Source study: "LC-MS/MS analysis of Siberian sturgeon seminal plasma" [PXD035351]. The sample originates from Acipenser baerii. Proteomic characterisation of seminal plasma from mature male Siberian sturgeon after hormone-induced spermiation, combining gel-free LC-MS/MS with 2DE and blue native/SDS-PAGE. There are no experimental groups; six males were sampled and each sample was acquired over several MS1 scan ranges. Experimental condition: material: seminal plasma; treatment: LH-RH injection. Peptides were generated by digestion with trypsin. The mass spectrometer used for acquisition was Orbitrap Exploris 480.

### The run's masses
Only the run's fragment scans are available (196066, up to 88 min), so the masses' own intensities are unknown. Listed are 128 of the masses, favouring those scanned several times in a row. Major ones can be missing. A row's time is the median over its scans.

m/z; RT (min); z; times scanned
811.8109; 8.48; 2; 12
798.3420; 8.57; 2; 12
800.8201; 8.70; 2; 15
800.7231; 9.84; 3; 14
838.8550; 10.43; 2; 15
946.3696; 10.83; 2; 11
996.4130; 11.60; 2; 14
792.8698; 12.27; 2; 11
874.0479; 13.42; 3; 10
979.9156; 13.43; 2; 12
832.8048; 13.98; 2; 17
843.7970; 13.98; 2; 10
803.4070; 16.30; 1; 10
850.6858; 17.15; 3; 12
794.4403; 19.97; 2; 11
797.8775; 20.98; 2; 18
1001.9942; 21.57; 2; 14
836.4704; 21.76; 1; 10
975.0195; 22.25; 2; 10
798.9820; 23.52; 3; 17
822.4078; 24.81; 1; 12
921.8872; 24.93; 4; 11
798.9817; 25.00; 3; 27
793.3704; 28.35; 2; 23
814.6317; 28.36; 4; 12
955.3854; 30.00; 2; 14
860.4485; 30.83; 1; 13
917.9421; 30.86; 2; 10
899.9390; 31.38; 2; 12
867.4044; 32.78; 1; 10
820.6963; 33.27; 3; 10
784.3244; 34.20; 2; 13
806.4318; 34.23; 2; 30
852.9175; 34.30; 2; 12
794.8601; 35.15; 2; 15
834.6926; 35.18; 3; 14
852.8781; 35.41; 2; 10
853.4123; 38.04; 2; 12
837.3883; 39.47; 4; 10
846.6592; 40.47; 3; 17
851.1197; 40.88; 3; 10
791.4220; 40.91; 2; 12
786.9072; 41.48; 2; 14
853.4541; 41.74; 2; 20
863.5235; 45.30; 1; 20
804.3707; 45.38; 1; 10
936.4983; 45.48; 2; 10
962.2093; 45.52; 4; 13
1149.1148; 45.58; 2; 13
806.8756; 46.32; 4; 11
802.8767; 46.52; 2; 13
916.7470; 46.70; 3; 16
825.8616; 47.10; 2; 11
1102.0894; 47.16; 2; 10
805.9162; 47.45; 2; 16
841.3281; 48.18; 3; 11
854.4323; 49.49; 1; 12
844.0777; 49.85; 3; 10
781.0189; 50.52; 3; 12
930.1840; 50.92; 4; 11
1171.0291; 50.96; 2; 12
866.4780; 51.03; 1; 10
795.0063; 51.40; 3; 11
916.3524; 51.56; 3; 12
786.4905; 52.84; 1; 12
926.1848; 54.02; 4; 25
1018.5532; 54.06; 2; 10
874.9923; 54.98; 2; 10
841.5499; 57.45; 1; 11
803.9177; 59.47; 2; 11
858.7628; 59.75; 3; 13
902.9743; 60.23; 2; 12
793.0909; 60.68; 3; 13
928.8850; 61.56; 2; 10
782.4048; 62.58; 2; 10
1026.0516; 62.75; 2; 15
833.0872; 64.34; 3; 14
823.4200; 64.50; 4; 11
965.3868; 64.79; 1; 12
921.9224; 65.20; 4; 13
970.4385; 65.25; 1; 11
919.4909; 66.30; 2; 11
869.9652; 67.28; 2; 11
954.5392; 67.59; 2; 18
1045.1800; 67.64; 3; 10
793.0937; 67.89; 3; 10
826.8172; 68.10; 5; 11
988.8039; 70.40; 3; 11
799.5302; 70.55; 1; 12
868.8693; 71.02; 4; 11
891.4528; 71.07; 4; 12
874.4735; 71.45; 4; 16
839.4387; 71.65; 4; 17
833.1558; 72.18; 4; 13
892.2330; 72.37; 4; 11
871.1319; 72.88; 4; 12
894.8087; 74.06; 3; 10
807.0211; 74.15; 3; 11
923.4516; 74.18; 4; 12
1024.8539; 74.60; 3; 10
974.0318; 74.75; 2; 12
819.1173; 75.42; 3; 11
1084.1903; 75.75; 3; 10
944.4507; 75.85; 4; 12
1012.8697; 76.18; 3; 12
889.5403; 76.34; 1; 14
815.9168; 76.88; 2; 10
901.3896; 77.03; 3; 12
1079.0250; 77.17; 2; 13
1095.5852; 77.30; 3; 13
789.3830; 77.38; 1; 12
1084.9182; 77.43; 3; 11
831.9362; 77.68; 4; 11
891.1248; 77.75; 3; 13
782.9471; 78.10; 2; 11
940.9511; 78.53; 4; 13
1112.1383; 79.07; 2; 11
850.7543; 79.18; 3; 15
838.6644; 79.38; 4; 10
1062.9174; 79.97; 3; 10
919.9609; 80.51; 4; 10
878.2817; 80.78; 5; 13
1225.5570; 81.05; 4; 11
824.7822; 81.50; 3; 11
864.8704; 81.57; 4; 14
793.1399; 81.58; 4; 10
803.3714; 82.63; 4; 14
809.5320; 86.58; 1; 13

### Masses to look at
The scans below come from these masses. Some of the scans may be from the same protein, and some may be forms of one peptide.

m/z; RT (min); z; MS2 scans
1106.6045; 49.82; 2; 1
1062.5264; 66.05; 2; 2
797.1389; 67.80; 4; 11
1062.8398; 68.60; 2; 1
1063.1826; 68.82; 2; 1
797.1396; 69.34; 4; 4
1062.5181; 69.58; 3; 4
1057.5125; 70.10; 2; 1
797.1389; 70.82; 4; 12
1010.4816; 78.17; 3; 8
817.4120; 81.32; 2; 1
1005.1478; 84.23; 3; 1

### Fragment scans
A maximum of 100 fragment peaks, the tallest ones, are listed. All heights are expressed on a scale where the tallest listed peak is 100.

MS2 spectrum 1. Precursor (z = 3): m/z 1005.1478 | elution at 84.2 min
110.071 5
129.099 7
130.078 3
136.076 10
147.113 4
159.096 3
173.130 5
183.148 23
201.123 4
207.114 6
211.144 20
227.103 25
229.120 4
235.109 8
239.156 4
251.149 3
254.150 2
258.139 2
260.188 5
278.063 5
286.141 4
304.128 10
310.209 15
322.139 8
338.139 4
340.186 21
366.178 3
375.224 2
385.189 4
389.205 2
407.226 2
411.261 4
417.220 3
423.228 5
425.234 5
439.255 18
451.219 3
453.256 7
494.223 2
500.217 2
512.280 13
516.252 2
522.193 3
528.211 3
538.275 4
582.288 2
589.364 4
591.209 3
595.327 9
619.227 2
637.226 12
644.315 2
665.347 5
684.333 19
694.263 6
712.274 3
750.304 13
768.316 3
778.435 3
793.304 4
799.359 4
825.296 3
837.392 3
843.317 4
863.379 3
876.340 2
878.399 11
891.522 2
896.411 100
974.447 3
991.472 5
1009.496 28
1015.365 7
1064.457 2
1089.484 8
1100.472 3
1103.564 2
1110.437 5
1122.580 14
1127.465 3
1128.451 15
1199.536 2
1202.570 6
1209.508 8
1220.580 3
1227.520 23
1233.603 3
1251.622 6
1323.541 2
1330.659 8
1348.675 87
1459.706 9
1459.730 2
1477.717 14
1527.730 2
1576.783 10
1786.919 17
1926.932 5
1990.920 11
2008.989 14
Fragment annotation: 110.071 immonium H; 136.076 immonium Y; 147.113 y1; 173.130 internal-SI-CO; 183.148 internal-PI-CO; 201.123 internal-SI; 207.114 a2; 211.144 internal-PI; 227.103 internal-EP; 229.120 internal-VE; 235.109 b2; 278.063 internal-C[Methylthio]Q; 286.141 internal-N[Deamidated]GI; 304.128 b3-H2O; 322.139 b3; 340.186 internal-PEI; 366.178 internal-HDL; 375.224 y3; 439.255 internal-PIVE; 512.280 y4; 522.193 internal-PDGDH; 665.347 internal-PIVEPE; 684.333 y6; 694.263 b6-H2O; 712.274 b6; 799.359 y7; 843.317 b7; 878.399 y8-H2O; 896.411 y8; 1009.496 y9; 1015.365 b9; 1110.437 b10-H2O; 1122.580 y10; 1128.451 b10; 1209.508 b11-H2O; 1227.520 b11; 1233.603 y11-H2O; 1251.622 y11; 1330.659 y12-H2O; 1348.675 y12; 1459.706 y13-H2O; 1477.717 y13; 1576.783 y14; 1786.919 y16
Candidate sequences: {"YASIC[Methylthio]QMN[Deamidated]GIVPIVEPEILPDGDHDLK": "very likely, 95%"}

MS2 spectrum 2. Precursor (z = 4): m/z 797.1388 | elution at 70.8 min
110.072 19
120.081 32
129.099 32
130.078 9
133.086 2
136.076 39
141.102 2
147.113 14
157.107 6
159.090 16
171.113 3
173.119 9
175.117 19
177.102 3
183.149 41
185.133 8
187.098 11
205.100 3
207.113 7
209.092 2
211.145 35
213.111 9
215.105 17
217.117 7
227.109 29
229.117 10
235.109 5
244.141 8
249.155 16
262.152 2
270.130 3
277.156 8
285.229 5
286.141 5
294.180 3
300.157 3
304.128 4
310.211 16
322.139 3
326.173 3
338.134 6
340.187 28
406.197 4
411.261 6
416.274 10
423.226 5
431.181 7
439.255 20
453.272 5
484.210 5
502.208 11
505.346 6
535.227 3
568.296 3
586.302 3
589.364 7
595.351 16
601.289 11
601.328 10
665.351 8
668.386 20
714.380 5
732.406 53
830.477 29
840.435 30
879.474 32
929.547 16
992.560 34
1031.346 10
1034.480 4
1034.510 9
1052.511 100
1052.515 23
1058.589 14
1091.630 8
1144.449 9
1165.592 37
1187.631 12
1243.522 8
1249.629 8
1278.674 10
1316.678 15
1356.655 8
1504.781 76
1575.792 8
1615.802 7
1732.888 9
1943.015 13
Fragment annotation: 110.072 immonium H; 136.076 immonium Y; 157.107 y1-H2O; 175.117 y1; 207.113 a2; 235.109 b2; 286.141 internal-N[Deamidated]GI; 304.128 b3-H2O; 310.211 internal-IVP; 322.139 b3; 326.173 internal-VEP; 340.187 internal-PEI; 439.255 internal-PIVE; 453.272 internal-PEIL; 665.351 internal-PIVEPE; 668.386 y5; 840.435 y7; 1031.346 b9; 1034.510 y9-H2O; 1052.511 y9; 1144.449 b10; 1165.592 y10; 1243.522 b11; 1278.674 y11; 1504.781 y13; 1615.802 y14-H2O; 1732.888 y15; 1943.015 y17
Candidate sequences: {"YASIC[Methylthio]QM[Oxidation]N[Deamidated]GIVPIVEPEILPDGDHDLKR": "likely, 80%", "YASIC[Methylthio]Q[Deamidated]M[Oxidation]NGIVPIVEPEILPDGDHDLKR": "long shot, 10%"}

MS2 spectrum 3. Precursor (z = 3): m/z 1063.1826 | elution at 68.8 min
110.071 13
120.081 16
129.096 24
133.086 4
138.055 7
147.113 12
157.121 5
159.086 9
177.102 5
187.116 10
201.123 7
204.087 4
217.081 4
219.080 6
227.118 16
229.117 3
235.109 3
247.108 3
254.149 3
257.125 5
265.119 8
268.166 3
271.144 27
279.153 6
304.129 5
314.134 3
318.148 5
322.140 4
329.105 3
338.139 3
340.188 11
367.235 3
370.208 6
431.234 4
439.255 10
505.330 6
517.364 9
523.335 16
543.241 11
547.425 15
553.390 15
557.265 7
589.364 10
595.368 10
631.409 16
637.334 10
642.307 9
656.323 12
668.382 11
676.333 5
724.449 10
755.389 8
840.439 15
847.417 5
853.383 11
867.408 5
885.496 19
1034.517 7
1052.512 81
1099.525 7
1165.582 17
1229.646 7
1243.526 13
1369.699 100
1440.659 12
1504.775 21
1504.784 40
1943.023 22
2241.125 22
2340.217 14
Fragment annotation: 110.071 immonium H; 235.109 b2; 304.129 b3-H2O; 322.140 b3; 340.188 internal-PEI; 367.235 internal-GIVP; 439.255 internal-PIVE; 668.382 y5; 840.439 y7; 1034.517 y9-H2O; 1052.512 y9; 1165.582 y10; 1243.526 b11; 1504.775 y13; 1943.023 y17
Candidate sequences: {"YASIC[Methylthio]QM[Oxidation]N[Deamidated]GIVPIVEPEILPDGDHDLKR via the M+2 peak": "likely, 80%", "YASIC[Methylthio]Q[Deamidated]M[Oxidation]NGIVPIVEPEILPDGDHDLKR via the M+2 peak": "long shot, 5%", "none of these": "long shot, 15%"}

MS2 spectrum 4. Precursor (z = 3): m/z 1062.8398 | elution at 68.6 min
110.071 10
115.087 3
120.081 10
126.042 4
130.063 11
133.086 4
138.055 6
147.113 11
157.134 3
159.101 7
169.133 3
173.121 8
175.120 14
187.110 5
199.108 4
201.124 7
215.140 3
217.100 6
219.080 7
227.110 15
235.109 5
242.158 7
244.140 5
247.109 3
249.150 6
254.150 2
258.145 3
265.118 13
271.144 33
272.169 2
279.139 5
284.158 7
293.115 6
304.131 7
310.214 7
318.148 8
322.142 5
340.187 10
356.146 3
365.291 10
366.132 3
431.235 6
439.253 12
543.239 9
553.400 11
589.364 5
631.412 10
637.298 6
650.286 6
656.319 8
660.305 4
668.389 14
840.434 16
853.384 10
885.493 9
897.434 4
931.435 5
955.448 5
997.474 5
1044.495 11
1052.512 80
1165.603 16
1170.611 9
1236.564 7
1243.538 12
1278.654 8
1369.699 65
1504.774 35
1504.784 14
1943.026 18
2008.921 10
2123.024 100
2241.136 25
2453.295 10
Fragment annotation: 110.071 immonium H; 175.120 y1; 217.100 b2-H2O; 235.109 b2; 304.131 b3-H2O; 310.214 internal-IVP; 322.142 b3; 340.187 internal-PEI; 356.146 internal-EPE; 439.253 internal-PIVE; 668.389 y5; 840.434 y7; 955.448 y8; 1052.512 y9; 1165.603 y10; 1243.538 b11; 1504.774 y13; 1943.026 y17
Candidate sequences: {"YASIC[Methylthio]QM[Oxidation]N[Deamidated]GIVPIVEPEILPDGDHDLKR via the M+1 peak": "likely, 65%", "YASIC[Methylthio]Q[Deamidated]M[Oxidation]N[Deamidated]GIVPIVEPEILPDGDHDLKR": "long shot, 15%", "none of these": "long shot, 20%"}

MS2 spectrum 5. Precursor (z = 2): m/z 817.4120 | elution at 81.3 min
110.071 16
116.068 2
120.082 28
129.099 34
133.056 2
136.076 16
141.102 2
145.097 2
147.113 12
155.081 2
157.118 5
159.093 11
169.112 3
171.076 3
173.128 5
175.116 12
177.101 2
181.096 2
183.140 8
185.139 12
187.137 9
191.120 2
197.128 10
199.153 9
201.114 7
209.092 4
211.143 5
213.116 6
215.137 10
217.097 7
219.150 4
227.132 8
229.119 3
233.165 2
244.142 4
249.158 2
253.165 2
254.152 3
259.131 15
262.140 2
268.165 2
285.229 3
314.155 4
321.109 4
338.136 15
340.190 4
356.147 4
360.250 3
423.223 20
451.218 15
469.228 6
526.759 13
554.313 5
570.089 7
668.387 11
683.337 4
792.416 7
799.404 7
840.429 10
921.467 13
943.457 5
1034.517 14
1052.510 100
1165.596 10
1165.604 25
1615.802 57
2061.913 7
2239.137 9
Fragment annotation: 110.071 immonium H; 175.116 y1; 209.092 b2-H2O; 338.136 b3-H2O; 356.147 b3; 451.218 b4-H2O; 469.228 b4; 526.759 y9 2+; 668.387 y5; 840.429 y7; 1052.510 y9; 1165.596 y10
Candidate sequences: {"EPEILPDGDHDLKR": "very likely, 90%"}

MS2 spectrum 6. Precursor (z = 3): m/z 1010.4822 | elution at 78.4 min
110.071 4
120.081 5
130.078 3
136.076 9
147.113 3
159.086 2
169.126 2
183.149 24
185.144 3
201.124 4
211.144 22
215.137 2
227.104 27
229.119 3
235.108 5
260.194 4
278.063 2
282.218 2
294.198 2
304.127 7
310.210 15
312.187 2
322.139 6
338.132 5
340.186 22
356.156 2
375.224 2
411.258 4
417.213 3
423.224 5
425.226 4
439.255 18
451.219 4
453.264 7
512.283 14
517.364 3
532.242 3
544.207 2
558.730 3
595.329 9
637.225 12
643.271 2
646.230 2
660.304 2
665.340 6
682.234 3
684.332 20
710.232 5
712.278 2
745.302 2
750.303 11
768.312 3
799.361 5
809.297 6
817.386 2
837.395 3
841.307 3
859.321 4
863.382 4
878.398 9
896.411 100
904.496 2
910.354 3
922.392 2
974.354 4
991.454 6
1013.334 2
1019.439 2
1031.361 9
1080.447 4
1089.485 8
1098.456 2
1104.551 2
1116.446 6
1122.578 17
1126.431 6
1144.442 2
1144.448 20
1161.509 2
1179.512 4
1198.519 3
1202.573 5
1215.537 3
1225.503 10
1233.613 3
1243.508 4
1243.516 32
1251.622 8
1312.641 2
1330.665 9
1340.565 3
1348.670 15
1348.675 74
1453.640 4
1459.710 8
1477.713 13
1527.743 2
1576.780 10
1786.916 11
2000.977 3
Compared with scan 1, the neutral mass is about 16.00 Da heavier. Shared peaks include scan 1's y7, y8, y10, y11, y12, y13, y14 and y16. Moved by the same mass: scan 1's b7 to 859.321, b9 to 1031.361, b10 to 1144.448, b11 to 1243.516.
Fragment annotation: 110.071 immonium H; 136.076 immonium Y; 147.113 y1; 183.149 internal-PI-CO; 201.124 internal-SI; 211.144 internal-PI; 227.104 internal-EP; 229.119 internal-VE; 235.108 b2; 260.194 y2; 278.063 internal-C[Methylthio]Q; 304.127 b3-H2O; 310.210 internal-IVP; 322.139 b3; 340.186 internal-PEI; 375.224 y3; 417.213 b4-H2O; 439.255 internal-PIVE; 512.283 y4; 637.225 internal-PDGDHD; 684.332 y6; 712.278 b6; 799.361 y7; 841.307 b7-H2O; 859.321 b7; 878.398 y8-H2O; 896.411 y8; 1031.361 b9; 1080.447 b10-CH4SO; 1116.446 a10; 1122.578 y10; 1126.431 b10-H2O; 1144.448 b10; 1179.512 b11-CH4SO; 1225.503 b11-H2O; 1233.613 y11-H2O; 1243.516 b11; 1251.622 y11; 1330.665 y12-H2O; 1340.565 b12; 1348.675 y12; 1453.640 b13; 1459.710 y13-H2O; 1477.713 y13; 1576.780 y14; 1786.916 y16
Candidate sequences: {"YASIC[Methylthio]QM[Oxidation]N[Deamidated]GIVPIVEPEILPDGDHDLK": "near certain, 98%"}

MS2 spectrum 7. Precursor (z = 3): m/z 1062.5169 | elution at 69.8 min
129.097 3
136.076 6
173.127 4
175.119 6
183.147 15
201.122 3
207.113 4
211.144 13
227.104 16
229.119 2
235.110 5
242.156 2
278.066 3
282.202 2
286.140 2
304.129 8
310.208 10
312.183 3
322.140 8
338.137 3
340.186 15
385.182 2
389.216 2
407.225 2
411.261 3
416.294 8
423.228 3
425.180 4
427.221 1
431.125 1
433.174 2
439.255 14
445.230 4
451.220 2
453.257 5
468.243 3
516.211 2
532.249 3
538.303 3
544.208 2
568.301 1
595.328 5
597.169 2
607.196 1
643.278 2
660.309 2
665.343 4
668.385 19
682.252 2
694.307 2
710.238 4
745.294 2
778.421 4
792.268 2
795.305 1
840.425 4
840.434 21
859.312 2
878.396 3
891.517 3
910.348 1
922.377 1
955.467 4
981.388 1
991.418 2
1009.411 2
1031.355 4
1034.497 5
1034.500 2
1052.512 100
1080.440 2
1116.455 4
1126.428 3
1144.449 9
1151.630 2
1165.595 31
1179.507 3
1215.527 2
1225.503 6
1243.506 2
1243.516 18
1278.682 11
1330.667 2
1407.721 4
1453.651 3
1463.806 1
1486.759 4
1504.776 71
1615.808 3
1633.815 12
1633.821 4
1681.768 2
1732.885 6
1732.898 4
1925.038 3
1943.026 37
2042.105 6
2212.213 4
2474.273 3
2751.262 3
Compared with scan 6, this peptide measures about 156.10 Da heavier. Shared peaks include that scan's b2, b3, b7, b9, b10, b11 and b13. Moved by the same mass: that scan's y2 to 416.294 (y3 here), y4 to 668.385 (y5 here), y6 to 840.434 (y7 here), y7 to 955.467 (y8 here), y8 to 1052.512 (y9 here).
Fragment annotation: 136.076 immonium Y; 173.127 internal-SI-CO; 175.119 y1; 183.147 internal-PI-CO; 201.122 internal-SI; 207.113 a2; 211.144 internal-PI; 227.104 internal-EP; 229.119 internal-VE; 235.110 b2; 278.066 internal-C[Methylthio]Q; 286.140 internal-N[Deamidated]GI; 304.129 b3-H2O; 322.140 b3; 340.186 internal-PEI; 416.294 y3; 433.174 internal-M[Oxidation]N[Deamidated]GI; 439.255 internal-PIVE; 668.385 y5; 840.434 y7; 859.312 b7; 910.348 b8-CH4SO; 955.467 y8; 1031.355 b9; 1034.500 y9-H2O; 1052.512 y9; 1116.455 a10; 1126.428 b10-H2O; 1144.449 b10; 1165.595 y10; 1215.527 a11; 1225.503 b11-H2O; 1243.516 b11; 1278.682 y11; 1407.721 y12; 1453.651 b13; 1486.759 y13-H2O; 1504.776 y13; 1615.808 y14-H2O; 1633.815 y14; 1681.768 b15; 1732.885 y15; 1943.026 y17; 2042.105 y18; 2212.213 y20; 2474.273 y22
Candidate sequences: {"YASIC[Methylthio]QM[Oxidation]N[Deamidated]GIVPIVEPEILPDGDHDLKR": "very likely, 95%"}

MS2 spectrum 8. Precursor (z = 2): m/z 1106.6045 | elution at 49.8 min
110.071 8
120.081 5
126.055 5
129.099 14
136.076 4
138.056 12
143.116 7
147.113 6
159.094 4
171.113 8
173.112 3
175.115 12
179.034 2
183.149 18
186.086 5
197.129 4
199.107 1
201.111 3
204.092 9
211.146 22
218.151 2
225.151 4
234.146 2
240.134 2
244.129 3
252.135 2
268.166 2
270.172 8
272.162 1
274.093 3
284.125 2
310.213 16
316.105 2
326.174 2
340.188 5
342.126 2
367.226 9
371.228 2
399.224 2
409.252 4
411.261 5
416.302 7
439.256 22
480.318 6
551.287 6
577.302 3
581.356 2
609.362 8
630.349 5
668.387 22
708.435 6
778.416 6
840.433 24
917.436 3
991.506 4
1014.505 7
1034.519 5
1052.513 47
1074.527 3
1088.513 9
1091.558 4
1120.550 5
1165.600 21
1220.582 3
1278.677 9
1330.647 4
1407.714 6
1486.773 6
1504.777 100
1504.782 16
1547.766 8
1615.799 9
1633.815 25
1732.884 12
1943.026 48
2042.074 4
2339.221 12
Against scan 5, the neutral mass is about 578.38 Da heavier. Recurring here: that scan's y5, y7, y9 and y10.
Fragment annotation: 110.071 immonium H; 143.116 a2; 171.113 b2; 183.149 internal-PI-CO; 197.129 internal-VP; 211.146 internal-PI; 310.213 internal-IVP; 326.174 internal-VEP; 340.188 internal-PEI; 416.302 y3; 439.256 internal-PIVE; 480.318 b5; 668.387 y5; 708.435 b7; 840.433 y7; 1052.513 y9; 1165.600 y10; 1278.677 y11; 1407.714 y12; 1486.773 y13-H2O; 1504.777 y13; 1615.799 y14-H2O; 1633.815 y14; 1732.884 y15; 1943.026 y17; 2042.074 y18
Candidate sequences: {"GIVPIVEPEILPDGDHDLKR": "near certain, 99%"}

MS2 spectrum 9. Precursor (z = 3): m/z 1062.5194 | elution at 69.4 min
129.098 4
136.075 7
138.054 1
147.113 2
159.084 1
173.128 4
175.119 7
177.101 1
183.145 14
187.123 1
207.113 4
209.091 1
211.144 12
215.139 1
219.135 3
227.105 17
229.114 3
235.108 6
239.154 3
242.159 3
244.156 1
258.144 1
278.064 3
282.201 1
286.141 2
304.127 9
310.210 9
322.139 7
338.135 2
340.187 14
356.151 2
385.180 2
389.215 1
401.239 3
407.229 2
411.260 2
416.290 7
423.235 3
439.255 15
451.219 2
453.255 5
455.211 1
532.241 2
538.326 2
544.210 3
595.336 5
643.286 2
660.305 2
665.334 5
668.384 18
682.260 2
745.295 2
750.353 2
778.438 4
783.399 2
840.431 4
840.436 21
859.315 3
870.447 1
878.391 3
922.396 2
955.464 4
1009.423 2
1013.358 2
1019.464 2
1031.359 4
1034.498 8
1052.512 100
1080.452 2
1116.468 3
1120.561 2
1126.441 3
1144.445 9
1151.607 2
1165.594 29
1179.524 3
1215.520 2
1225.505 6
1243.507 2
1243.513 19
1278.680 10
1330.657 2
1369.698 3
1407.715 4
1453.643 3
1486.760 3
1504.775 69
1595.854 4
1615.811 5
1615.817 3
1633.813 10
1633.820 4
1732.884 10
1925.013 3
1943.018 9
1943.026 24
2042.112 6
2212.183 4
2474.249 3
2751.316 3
Same precursor as scan 7 and at about the same time. Shared peaks include that scan's y12, y13, y14, y15, y17, y18, y20 and y22.
Fragment annotation: 136.075 immonium Y; 175.119 y1; 207.113 a2; 211.144 internal-PI; 235.108 b2; 278.064 internal-C[Methylthio]Q; 286.141 internal-N[Deamidated]GI; 304.127 b3-H2O; 310.210 internal-IVP; 322.139 b3; 340.187 internal-PEI; 439.255 internal-PIVE; 455.211 internal-VEPE; 668.384 y5; 840.431 y7; 859.315 b7; 955.464 y8; 1013.358 b9-H2O; 1031.359 b9; 1034.498 y9-H2O; 1052.512 y9; 1080.452 b10-CH4SO; 1126.441 b10-H2O; 1144.445 b10; 1165.594 y10; 1179.524 b11-CH4SO; 1215.520 a11; 1225.505 b11-H2O; 1243.513 b11; 1278.680 y11; 1407.715 y12; 1453.643 b13; 1486.760 y13-H2O; 1504.775 y13; 1615.811 y14-H2O; 1633.820 y14; 1732.884 y15; 1925.013 y17-H2O; 1943.026 y17; 2042.112 y18; 2212.183 y20; 2474.249 y22; 2751.316 y24
Candidate sequences: {"YASIC[Methylthio]QM[Oxidation]N[Deamidated]GIVPIVEPEILPDGDHDLKR": "very likely, 95%"}

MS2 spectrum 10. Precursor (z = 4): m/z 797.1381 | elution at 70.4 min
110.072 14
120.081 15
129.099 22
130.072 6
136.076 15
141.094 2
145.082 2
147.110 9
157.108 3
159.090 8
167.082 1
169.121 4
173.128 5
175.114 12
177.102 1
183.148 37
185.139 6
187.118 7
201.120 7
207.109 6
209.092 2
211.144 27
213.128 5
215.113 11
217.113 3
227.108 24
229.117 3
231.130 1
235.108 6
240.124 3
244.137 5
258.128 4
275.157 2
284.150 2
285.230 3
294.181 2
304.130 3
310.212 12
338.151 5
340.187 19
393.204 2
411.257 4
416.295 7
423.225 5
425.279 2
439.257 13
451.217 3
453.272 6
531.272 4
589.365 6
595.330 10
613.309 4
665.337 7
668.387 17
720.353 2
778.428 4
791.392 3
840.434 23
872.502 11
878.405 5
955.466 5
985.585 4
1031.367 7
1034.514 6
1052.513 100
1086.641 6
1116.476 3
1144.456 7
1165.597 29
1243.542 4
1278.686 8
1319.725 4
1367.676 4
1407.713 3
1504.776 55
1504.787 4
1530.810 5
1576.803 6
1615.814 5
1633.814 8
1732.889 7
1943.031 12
The same neutral mass as scan 7, at another charge. Shared peaks include scan 7's y9, y10, y11, y12, y13, y14, y15 and y17.
Fragment annotation: 110.072 immonium H; 136.076 immonium Y; 157.108 y1-H2O; 183.148 internal-PI-CO; 207.109 a2; 211.144 internal-PI; 229.117 internal-VE; 235.108 b2; 304.130 b3-H2O; 310.212 internal-IVP; 340.187 internal-PEI; 416.295 y3; 439.257 internal-PIVE; 453.272 internal-PEIL; 668.387 y5; 840.434 y7; 955.466 y8; 1031.367 b9; 1034.514 y9-H2O; 1052.513 y9; 1144.456 b10; 1165.597 y10; 1278.686 y11; 1407.713 y12; 1504.776 y13; 1615.814 y14-H2O; 1633.814 y14; 1732.889 y15; 1943.031 y17
Candidate sequences: {"YASIC[Methylthio]QM[Oxidation]N[Deamidated]GIVPIVEPEILPDGDHDLKR": "very likely, 85%", "none of these": "long shot, 15%"}

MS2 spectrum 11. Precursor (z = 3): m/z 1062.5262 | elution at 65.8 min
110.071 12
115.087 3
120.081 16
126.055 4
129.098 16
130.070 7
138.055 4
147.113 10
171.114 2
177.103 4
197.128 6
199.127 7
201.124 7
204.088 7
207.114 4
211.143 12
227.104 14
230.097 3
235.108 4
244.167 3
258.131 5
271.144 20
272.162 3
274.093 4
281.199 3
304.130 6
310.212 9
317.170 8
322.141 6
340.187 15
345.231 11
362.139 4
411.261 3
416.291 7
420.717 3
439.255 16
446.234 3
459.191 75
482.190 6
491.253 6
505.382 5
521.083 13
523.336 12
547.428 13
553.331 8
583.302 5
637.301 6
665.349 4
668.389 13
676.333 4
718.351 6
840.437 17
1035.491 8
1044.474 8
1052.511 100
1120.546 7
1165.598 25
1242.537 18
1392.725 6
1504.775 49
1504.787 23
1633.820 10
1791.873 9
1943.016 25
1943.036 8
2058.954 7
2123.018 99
Fragment annotation: 110.071 immonium H; 207.114 a2; 235.108 b2; 272.162 internal-ASI; 304.130 b3-H2O; 310.212 internal-IVP; 322.141 b3; 340.187 internal-PEI; 416.291 y3; 420.717 y7 2+; 439.255 internal-PIVE; 583.302 y10 2+; 665.349 internal-PIVEPE; 668.389 y5; 840.437 y7; 1035.491 y9-NH3; 1052.511 y9; 1165.598 y10; 1242.537 b11; 1504.775 y13; 1633.820 y14; 1943.016 y17
Candidate sequences: {"YASIC[Methylthio]QM[Oxidation]NGIVPIVEPEILPDGDHDLKR via the M+1 peak": "very likely, 85%", "none of these": "long shot, 15%"}

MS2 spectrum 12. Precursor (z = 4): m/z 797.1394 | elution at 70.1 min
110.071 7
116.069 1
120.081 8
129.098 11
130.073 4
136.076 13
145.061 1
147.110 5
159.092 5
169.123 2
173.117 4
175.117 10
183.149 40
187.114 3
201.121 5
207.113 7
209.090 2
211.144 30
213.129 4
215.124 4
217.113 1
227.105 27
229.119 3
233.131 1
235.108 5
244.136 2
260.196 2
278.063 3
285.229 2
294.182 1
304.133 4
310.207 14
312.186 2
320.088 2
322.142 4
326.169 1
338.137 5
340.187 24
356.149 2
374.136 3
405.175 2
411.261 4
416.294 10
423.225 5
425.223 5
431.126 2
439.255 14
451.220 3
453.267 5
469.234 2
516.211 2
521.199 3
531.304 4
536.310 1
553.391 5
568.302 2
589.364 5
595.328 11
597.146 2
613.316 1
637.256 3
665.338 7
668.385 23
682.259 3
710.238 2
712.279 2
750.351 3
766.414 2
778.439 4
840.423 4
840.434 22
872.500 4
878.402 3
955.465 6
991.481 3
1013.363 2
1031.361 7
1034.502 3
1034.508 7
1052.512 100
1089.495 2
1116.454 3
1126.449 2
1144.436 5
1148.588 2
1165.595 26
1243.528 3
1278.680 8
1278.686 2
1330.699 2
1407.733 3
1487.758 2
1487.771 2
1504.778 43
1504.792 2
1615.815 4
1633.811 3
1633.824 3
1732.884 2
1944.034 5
The same neutral mass as scan 7, in a different charge state and at about the same time. Shared peaks include that scan's y8, y9, y10, y11, y12, y13, y14 and y15.
Fragment annotation: 110.071 immonium H; 136.076 immonium Y; 175.117 y1; 183.149 internal-PI-CO; 207.113 a2; 209.090 internal-EP-H2O; 211.144 internal-PI; 227.105 internal-EP; 229.119 internal-VE; 235.108 b2; 278.063 internal-C[Methylthio]Q; 304.133 b3-H2O; 322.142 b3; 326.169 internal-VEP; 340.187 internal-PEI; 416.294 y3; 439.255 internal-PIVE; 469.234 y8-H2O 2+; 536.310 internal-PIVEP; 668.385 y5; 712.279 b6; 840.434 y7; 955.465 y8; 1013.363 b9-H2O; 1031.361 b9; 1034.502 y9-H2O; 1052.512 y9; 1116.454 a10; 1126.449 b10-H2O; 1144.436 b10; 1148.588 y10-NH3; 1165.595 y10; 1243.528 b11; 1278.680 y11; 1407.733 y12; 1487.758 y13-NH3; 1504.778 y13; 1615.815 y14-H2O; 1633.824 y14; 1732.884 y15
Candidate sequences: {"YASIC[Methylthio]QM[Oxidation]N[Deamidated]GIVPIVEPEILPDGDHDLKR": "very likely, 95%"}

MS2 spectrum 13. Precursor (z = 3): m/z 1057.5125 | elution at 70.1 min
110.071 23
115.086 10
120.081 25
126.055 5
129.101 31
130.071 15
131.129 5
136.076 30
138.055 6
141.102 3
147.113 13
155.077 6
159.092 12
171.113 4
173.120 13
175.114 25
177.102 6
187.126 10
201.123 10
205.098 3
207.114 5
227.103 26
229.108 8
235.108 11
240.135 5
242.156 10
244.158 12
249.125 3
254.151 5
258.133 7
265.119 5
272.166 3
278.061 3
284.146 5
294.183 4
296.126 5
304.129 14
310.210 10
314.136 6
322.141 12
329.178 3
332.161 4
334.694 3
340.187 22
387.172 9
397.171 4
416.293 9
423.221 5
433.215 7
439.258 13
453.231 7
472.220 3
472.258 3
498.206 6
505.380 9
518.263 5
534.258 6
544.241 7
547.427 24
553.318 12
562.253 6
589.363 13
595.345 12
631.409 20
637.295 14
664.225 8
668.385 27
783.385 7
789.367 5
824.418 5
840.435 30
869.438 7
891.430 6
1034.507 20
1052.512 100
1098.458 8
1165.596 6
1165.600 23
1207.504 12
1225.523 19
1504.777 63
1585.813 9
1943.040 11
Fragment annotation: 110.071 immonium H; 136.076 immonium Y; 207.114 a2; 235.108 b2; 304.129 b3-H2O; 322.141 b3; 334.694 y5 2+; 340.187 internal-PEI; 416.293 y3; 439.258 internal-PIVE; 668.385 y5; 840.435 y7; 1034.507 y9-H2O; 1052.512 y9; 1165.596 y10; 1504.777 y13; 1943.040 y17
Candidate sequences: {"YASIC[Methylthio]QMN[Deamidated]GIVPIVEPEILPDGDHDLKR via the M+1 peak": "toss-up, 60%", "YASIC[Methylthio]Q[Deamidated]MN[Deamidated]GIVPIVEPEILPDGDHDLKR": "long shot, 20%", "none of these": "long shot, 20%"}

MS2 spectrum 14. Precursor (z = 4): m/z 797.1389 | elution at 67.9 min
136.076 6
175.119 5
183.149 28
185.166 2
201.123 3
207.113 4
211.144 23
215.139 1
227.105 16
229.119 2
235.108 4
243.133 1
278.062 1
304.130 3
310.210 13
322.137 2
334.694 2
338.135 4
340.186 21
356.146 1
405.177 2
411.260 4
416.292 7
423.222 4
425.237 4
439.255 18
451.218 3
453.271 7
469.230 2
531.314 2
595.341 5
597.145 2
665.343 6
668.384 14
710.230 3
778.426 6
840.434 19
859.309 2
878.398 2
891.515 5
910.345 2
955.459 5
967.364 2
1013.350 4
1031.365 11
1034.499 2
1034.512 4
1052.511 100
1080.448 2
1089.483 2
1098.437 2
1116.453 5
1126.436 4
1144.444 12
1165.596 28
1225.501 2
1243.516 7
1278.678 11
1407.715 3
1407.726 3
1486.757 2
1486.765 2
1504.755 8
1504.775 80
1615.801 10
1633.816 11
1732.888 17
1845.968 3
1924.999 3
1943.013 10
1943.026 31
Same precursor as scan 12, but 2 min earlier. Recurring here: scan 12's y8, y9, y10, y11, y12, y13, y14 and y15.
Fragment annotation: 136.076 immonium Y; 175.119 y1; 183.149 internal-PI-CO; 201.123 internal-SI; 207.113 a2; 211.144 internal-PI; 215.139 internal-EI-CO; 229.119 internal-VE; 235.108 b2; 243.133 internal-EI; 278.062 internal-C[Methylthio]Q; 304.130 b3-H2O; 310.210 internal-IVP; 322.137 b3; 334.694 y5 2+; 338.135 internal-EPE-H2O; 340.186 internal-PEI; 356.146 internal-EPE; 439.255 internal-PIVE; 453.271 internal-PEIL; 469.230 y8-H2O 2+; 668.384 y5; 840.434 y7; 859.309 b7; 910.345 b8-CH4SO; 955.459 y8; 967.364 b9-CH4SO; 1013.350 b9-H2O; 1031.365 b9; 1034.499 y9-H2O; 1052.511 y9; 1080.448 b10-CH4SO; 1116.453 a10; 1126.436 b10-H2O; 1144.444 b10; 1165.596 y10; 1225.501 b11-H2O; 1243.516 b11; 1278.678 y11; 1407.726 y12; 1486.765 y13-H2O; 1504.775 y13; 1615.801 y14-H2O; 1633.816 y14; 1732.888 y15; 1845.968 y16; 1924.999 y17-H2O; 1943.026 y17
Candidate sequences: {"YASIC[Methylthio]QM[Oxidation]N[Deamidated]GIVPIVEPEILPDGDHDLKR": "very likely, 95%"}

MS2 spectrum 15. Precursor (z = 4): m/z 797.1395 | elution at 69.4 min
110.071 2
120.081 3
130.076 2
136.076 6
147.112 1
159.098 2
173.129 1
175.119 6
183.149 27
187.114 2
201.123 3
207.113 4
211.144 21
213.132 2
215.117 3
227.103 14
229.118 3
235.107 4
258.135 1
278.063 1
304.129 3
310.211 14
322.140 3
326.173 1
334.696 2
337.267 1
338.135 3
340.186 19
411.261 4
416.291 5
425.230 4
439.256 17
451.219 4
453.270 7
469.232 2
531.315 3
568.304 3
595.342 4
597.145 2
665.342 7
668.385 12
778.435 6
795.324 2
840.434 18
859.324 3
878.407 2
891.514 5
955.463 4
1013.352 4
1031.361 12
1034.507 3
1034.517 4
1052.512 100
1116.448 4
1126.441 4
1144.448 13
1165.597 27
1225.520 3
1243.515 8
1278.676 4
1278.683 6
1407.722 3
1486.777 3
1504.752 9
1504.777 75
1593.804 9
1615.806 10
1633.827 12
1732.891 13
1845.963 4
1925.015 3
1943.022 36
Same neutral mass as scan 7, in a different charge state and at about the same time. Recurring here: that scan's y9, y10, y11, y12, y13, y14, y15 and y17.
Fragment annotation: 110.071 immonium H; 136.076 immonium Y; 173.129 internal-SI-CO; 175.119 y1; 183.149 internal-PI-CO; 201.123 internal-SI; 207.113 a2; 211.144 internal-PI; 227.103 internal-EP; 229.118 internal-VE; 235.107 b2; 278.063 internal-C[Methylthio]Q; 304.129 b3-H2O; 310.211 internal-IVP; 322.140 b3; 326.173 internal-VEP; 334.696 y5 2+; 340.186 internal-PEI; 439.256 internal-PIVE; 453.270 internal-PEIL; 469.232 y8-H2O 2+; 668.385 y5; 840.434 y7; 859.324 b7; 955.463 y8; 1013.352 b9-H2O; 1031.361 b9; 1034.507 y9-H2O; 1052.512 y9; 1116.448 a10; 1126.441 b10-H2O; 1144.448 b10; 1165.597 y10; 1243.515 b11; 1278.683 y11; 1407.722 y12; 1486.777 y13-H2O; 1504.777 y13; 1615.806 y14-H2O; 1633.827 y14; 1732.891 y15; 1845.963 y16; 1925.015 y17-H2O; 1943.022 y17
Candidate sequences: {"YASIC[Methylthio]QM[Oxidation]N[Deamidated]GIVPIVEPEILPDGDHDLKR": "very likely, 90%"}

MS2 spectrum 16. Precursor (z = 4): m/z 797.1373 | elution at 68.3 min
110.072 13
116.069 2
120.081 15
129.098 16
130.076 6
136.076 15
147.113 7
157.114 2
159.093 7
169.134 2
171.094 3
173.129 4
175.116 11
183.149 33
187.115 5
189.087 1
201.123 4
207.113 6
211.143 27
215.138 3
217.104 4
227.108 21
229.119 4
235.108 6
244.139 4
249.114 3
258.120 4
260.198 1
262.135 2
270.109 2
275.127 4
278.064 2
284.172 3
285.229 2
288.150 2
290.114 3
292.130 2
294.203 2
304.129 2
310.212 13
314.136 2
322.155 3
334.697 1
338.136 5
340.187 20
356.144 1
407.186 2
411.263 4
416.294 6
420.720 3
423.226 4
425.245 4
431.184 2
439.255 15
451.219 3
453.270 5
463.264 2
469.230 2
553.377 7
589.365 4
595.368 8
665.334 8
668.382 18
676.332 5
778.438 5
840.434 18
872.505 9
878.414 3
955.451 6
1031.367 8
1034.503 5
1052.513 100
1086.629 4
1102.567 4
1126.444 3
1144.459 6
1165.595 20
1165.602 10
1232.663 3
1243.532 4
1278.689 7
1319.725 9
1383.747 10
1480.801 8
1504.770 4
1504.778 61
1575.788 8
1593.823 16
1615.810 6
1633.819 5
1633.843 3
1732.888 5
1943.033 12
Same precursor as scan 10, but 2 min earlier. Shared peaks include that scan's y8, y9, y10, y11, y13, y14, y15 and y17.
Fragment annotation: 110.072 immonium H; 136.076 immonium Y; 173.129 internal-SI-CO; 175.116 y1; 183.149 internal-PI-CO; 201.123 internal-SI; 207.113 a2; 211.143 internal-PI; 229.119 internal-VE; 235.108 b2; 270.109 internal-PDG; 278.064 internal-C[Methylthio]Q; 304.129 b3-H2O; 310.212 internal-IVP; 334.697 y5 2+; 338.136 internal-EPE-H2O; 340.187 internal-PEI; 356.144 internal-EPE; 416.294 y3; 420.720 y7 2+; 439.255 internal-PIVE; 453.270 internal-PEIL; 469.230 y8-H2O 2+; 668.382 y5; 840.434 y7; 955.451 y8; 1031.367 b9; 1034.503 y9-H2O; 1052.513 y9; 1126.444 b10-H2O; 1144.459 b10; 1165.595 y10; 1243.532 b11; 1278.689 y11; 1504.778 y13; 1615.810 y14-H2O; 1633.819 y14; 1732.888 y15; 1943.033 y17
Candidate sequences: {"YASIC[Methylthio]QM[Oxidation]N[Deamidated]GIVPIVEPEILPDGDHDLKR": "very likely, 85%", "YASIC[Methylthio]Q[Deamidated]M[Oxidation]NGIVPIVEPEILPDGDHDLKR": "long shot, 10%"}

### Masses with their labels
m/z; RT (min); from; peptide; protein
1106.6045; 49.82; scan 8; GIVPIVEPEILPDGDHDLKR; Fructose-bisphosphate aldolase (Q76BD9)
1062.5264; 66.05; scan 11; YASIC[Methylthio]QM[Oxidation]NGIVPIVEPEILPDGDHDLKR via the M+1 peak; Fructose-bisphosphate aldolase (Q76BD9)
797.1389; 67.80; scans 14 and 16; YASIC[Methylthio]QM[Oxidation]N[Deamidated]GIVPIVEPEILPDGDHDLKR; Fructose-bisphosphate aldolase (Q76BD9)
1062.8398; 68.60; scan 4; YASIC[Methylthio]QM[Oxidation]N[Deamidated]GIVPIVEPEILPDGDHDLKR via the M+1 peak (uncertain); Fructose-bisphosphate aldolase (Q76BD9)
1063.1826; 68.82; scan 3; YASIC[Methylthio]QM[Oxidation]N[Deamidated]GIVPIVEPEILPDGDHDLKR via the M+2 peak (uncertain); Fructose-bisphosphate aldolase (Q76BD9)
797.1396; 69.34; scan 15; YASIC[Methylthio]QM[Oxidation]N[Deamidated]GIVPIVEPEILPDGDHDLKR; Fructose-bisphosphate aldolase (Q76BD9)
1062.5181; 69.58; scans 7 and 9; YASIC[Methylthio]QM[Oxidation]N[Deamidated]GIVPIVEPEILPDGDHDLKR; Fructose-bisphosphate aldolase (Q76BD9)
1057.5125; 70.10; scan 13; YASIC[Methylthio]QMN[Deamidated]GIVPIVEPEILPDGDHDLKR via the M+1 peak (uncertain); Fructose-bisphosphate aldolase (Q76BD9)
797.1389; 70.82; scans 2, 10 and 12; YASIC[Methylthio]QM[Oxidation]N[Deamidated]GIVPIVEPEILPDGDHDLKR; Fructose-bisphosphate aldolase (Q76BD9)
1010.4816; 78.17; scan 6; YASIC[Methylthio]QM[Oxidation]N[Deamidated]GIVPIVEPEILPDGDHDLK; Fructose-bisphosphate aldolase (Q76BD9)
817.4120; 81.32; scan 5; EPEILPDGDHDLKR; Fructose-bisphosphate aldolase (Q76BD9)
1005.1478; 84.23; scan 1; YASIC[Methylthio]QMN[Deamidated]GIVPIVEPEILPDGDHDLK; Fructose-bisphosphate aldolase (Q76BD9)

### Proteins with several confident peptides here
- Scans 1, 2, 3, 4, 5, 6, 7, 8, 9, 10, 11, 12, 13, 14, 15 and 16: 4 peptides of Fructose-bisphosphate aldolase (Q76BD9, Acipenser baerii). These scans cover residues 141-168 of its 331 residues.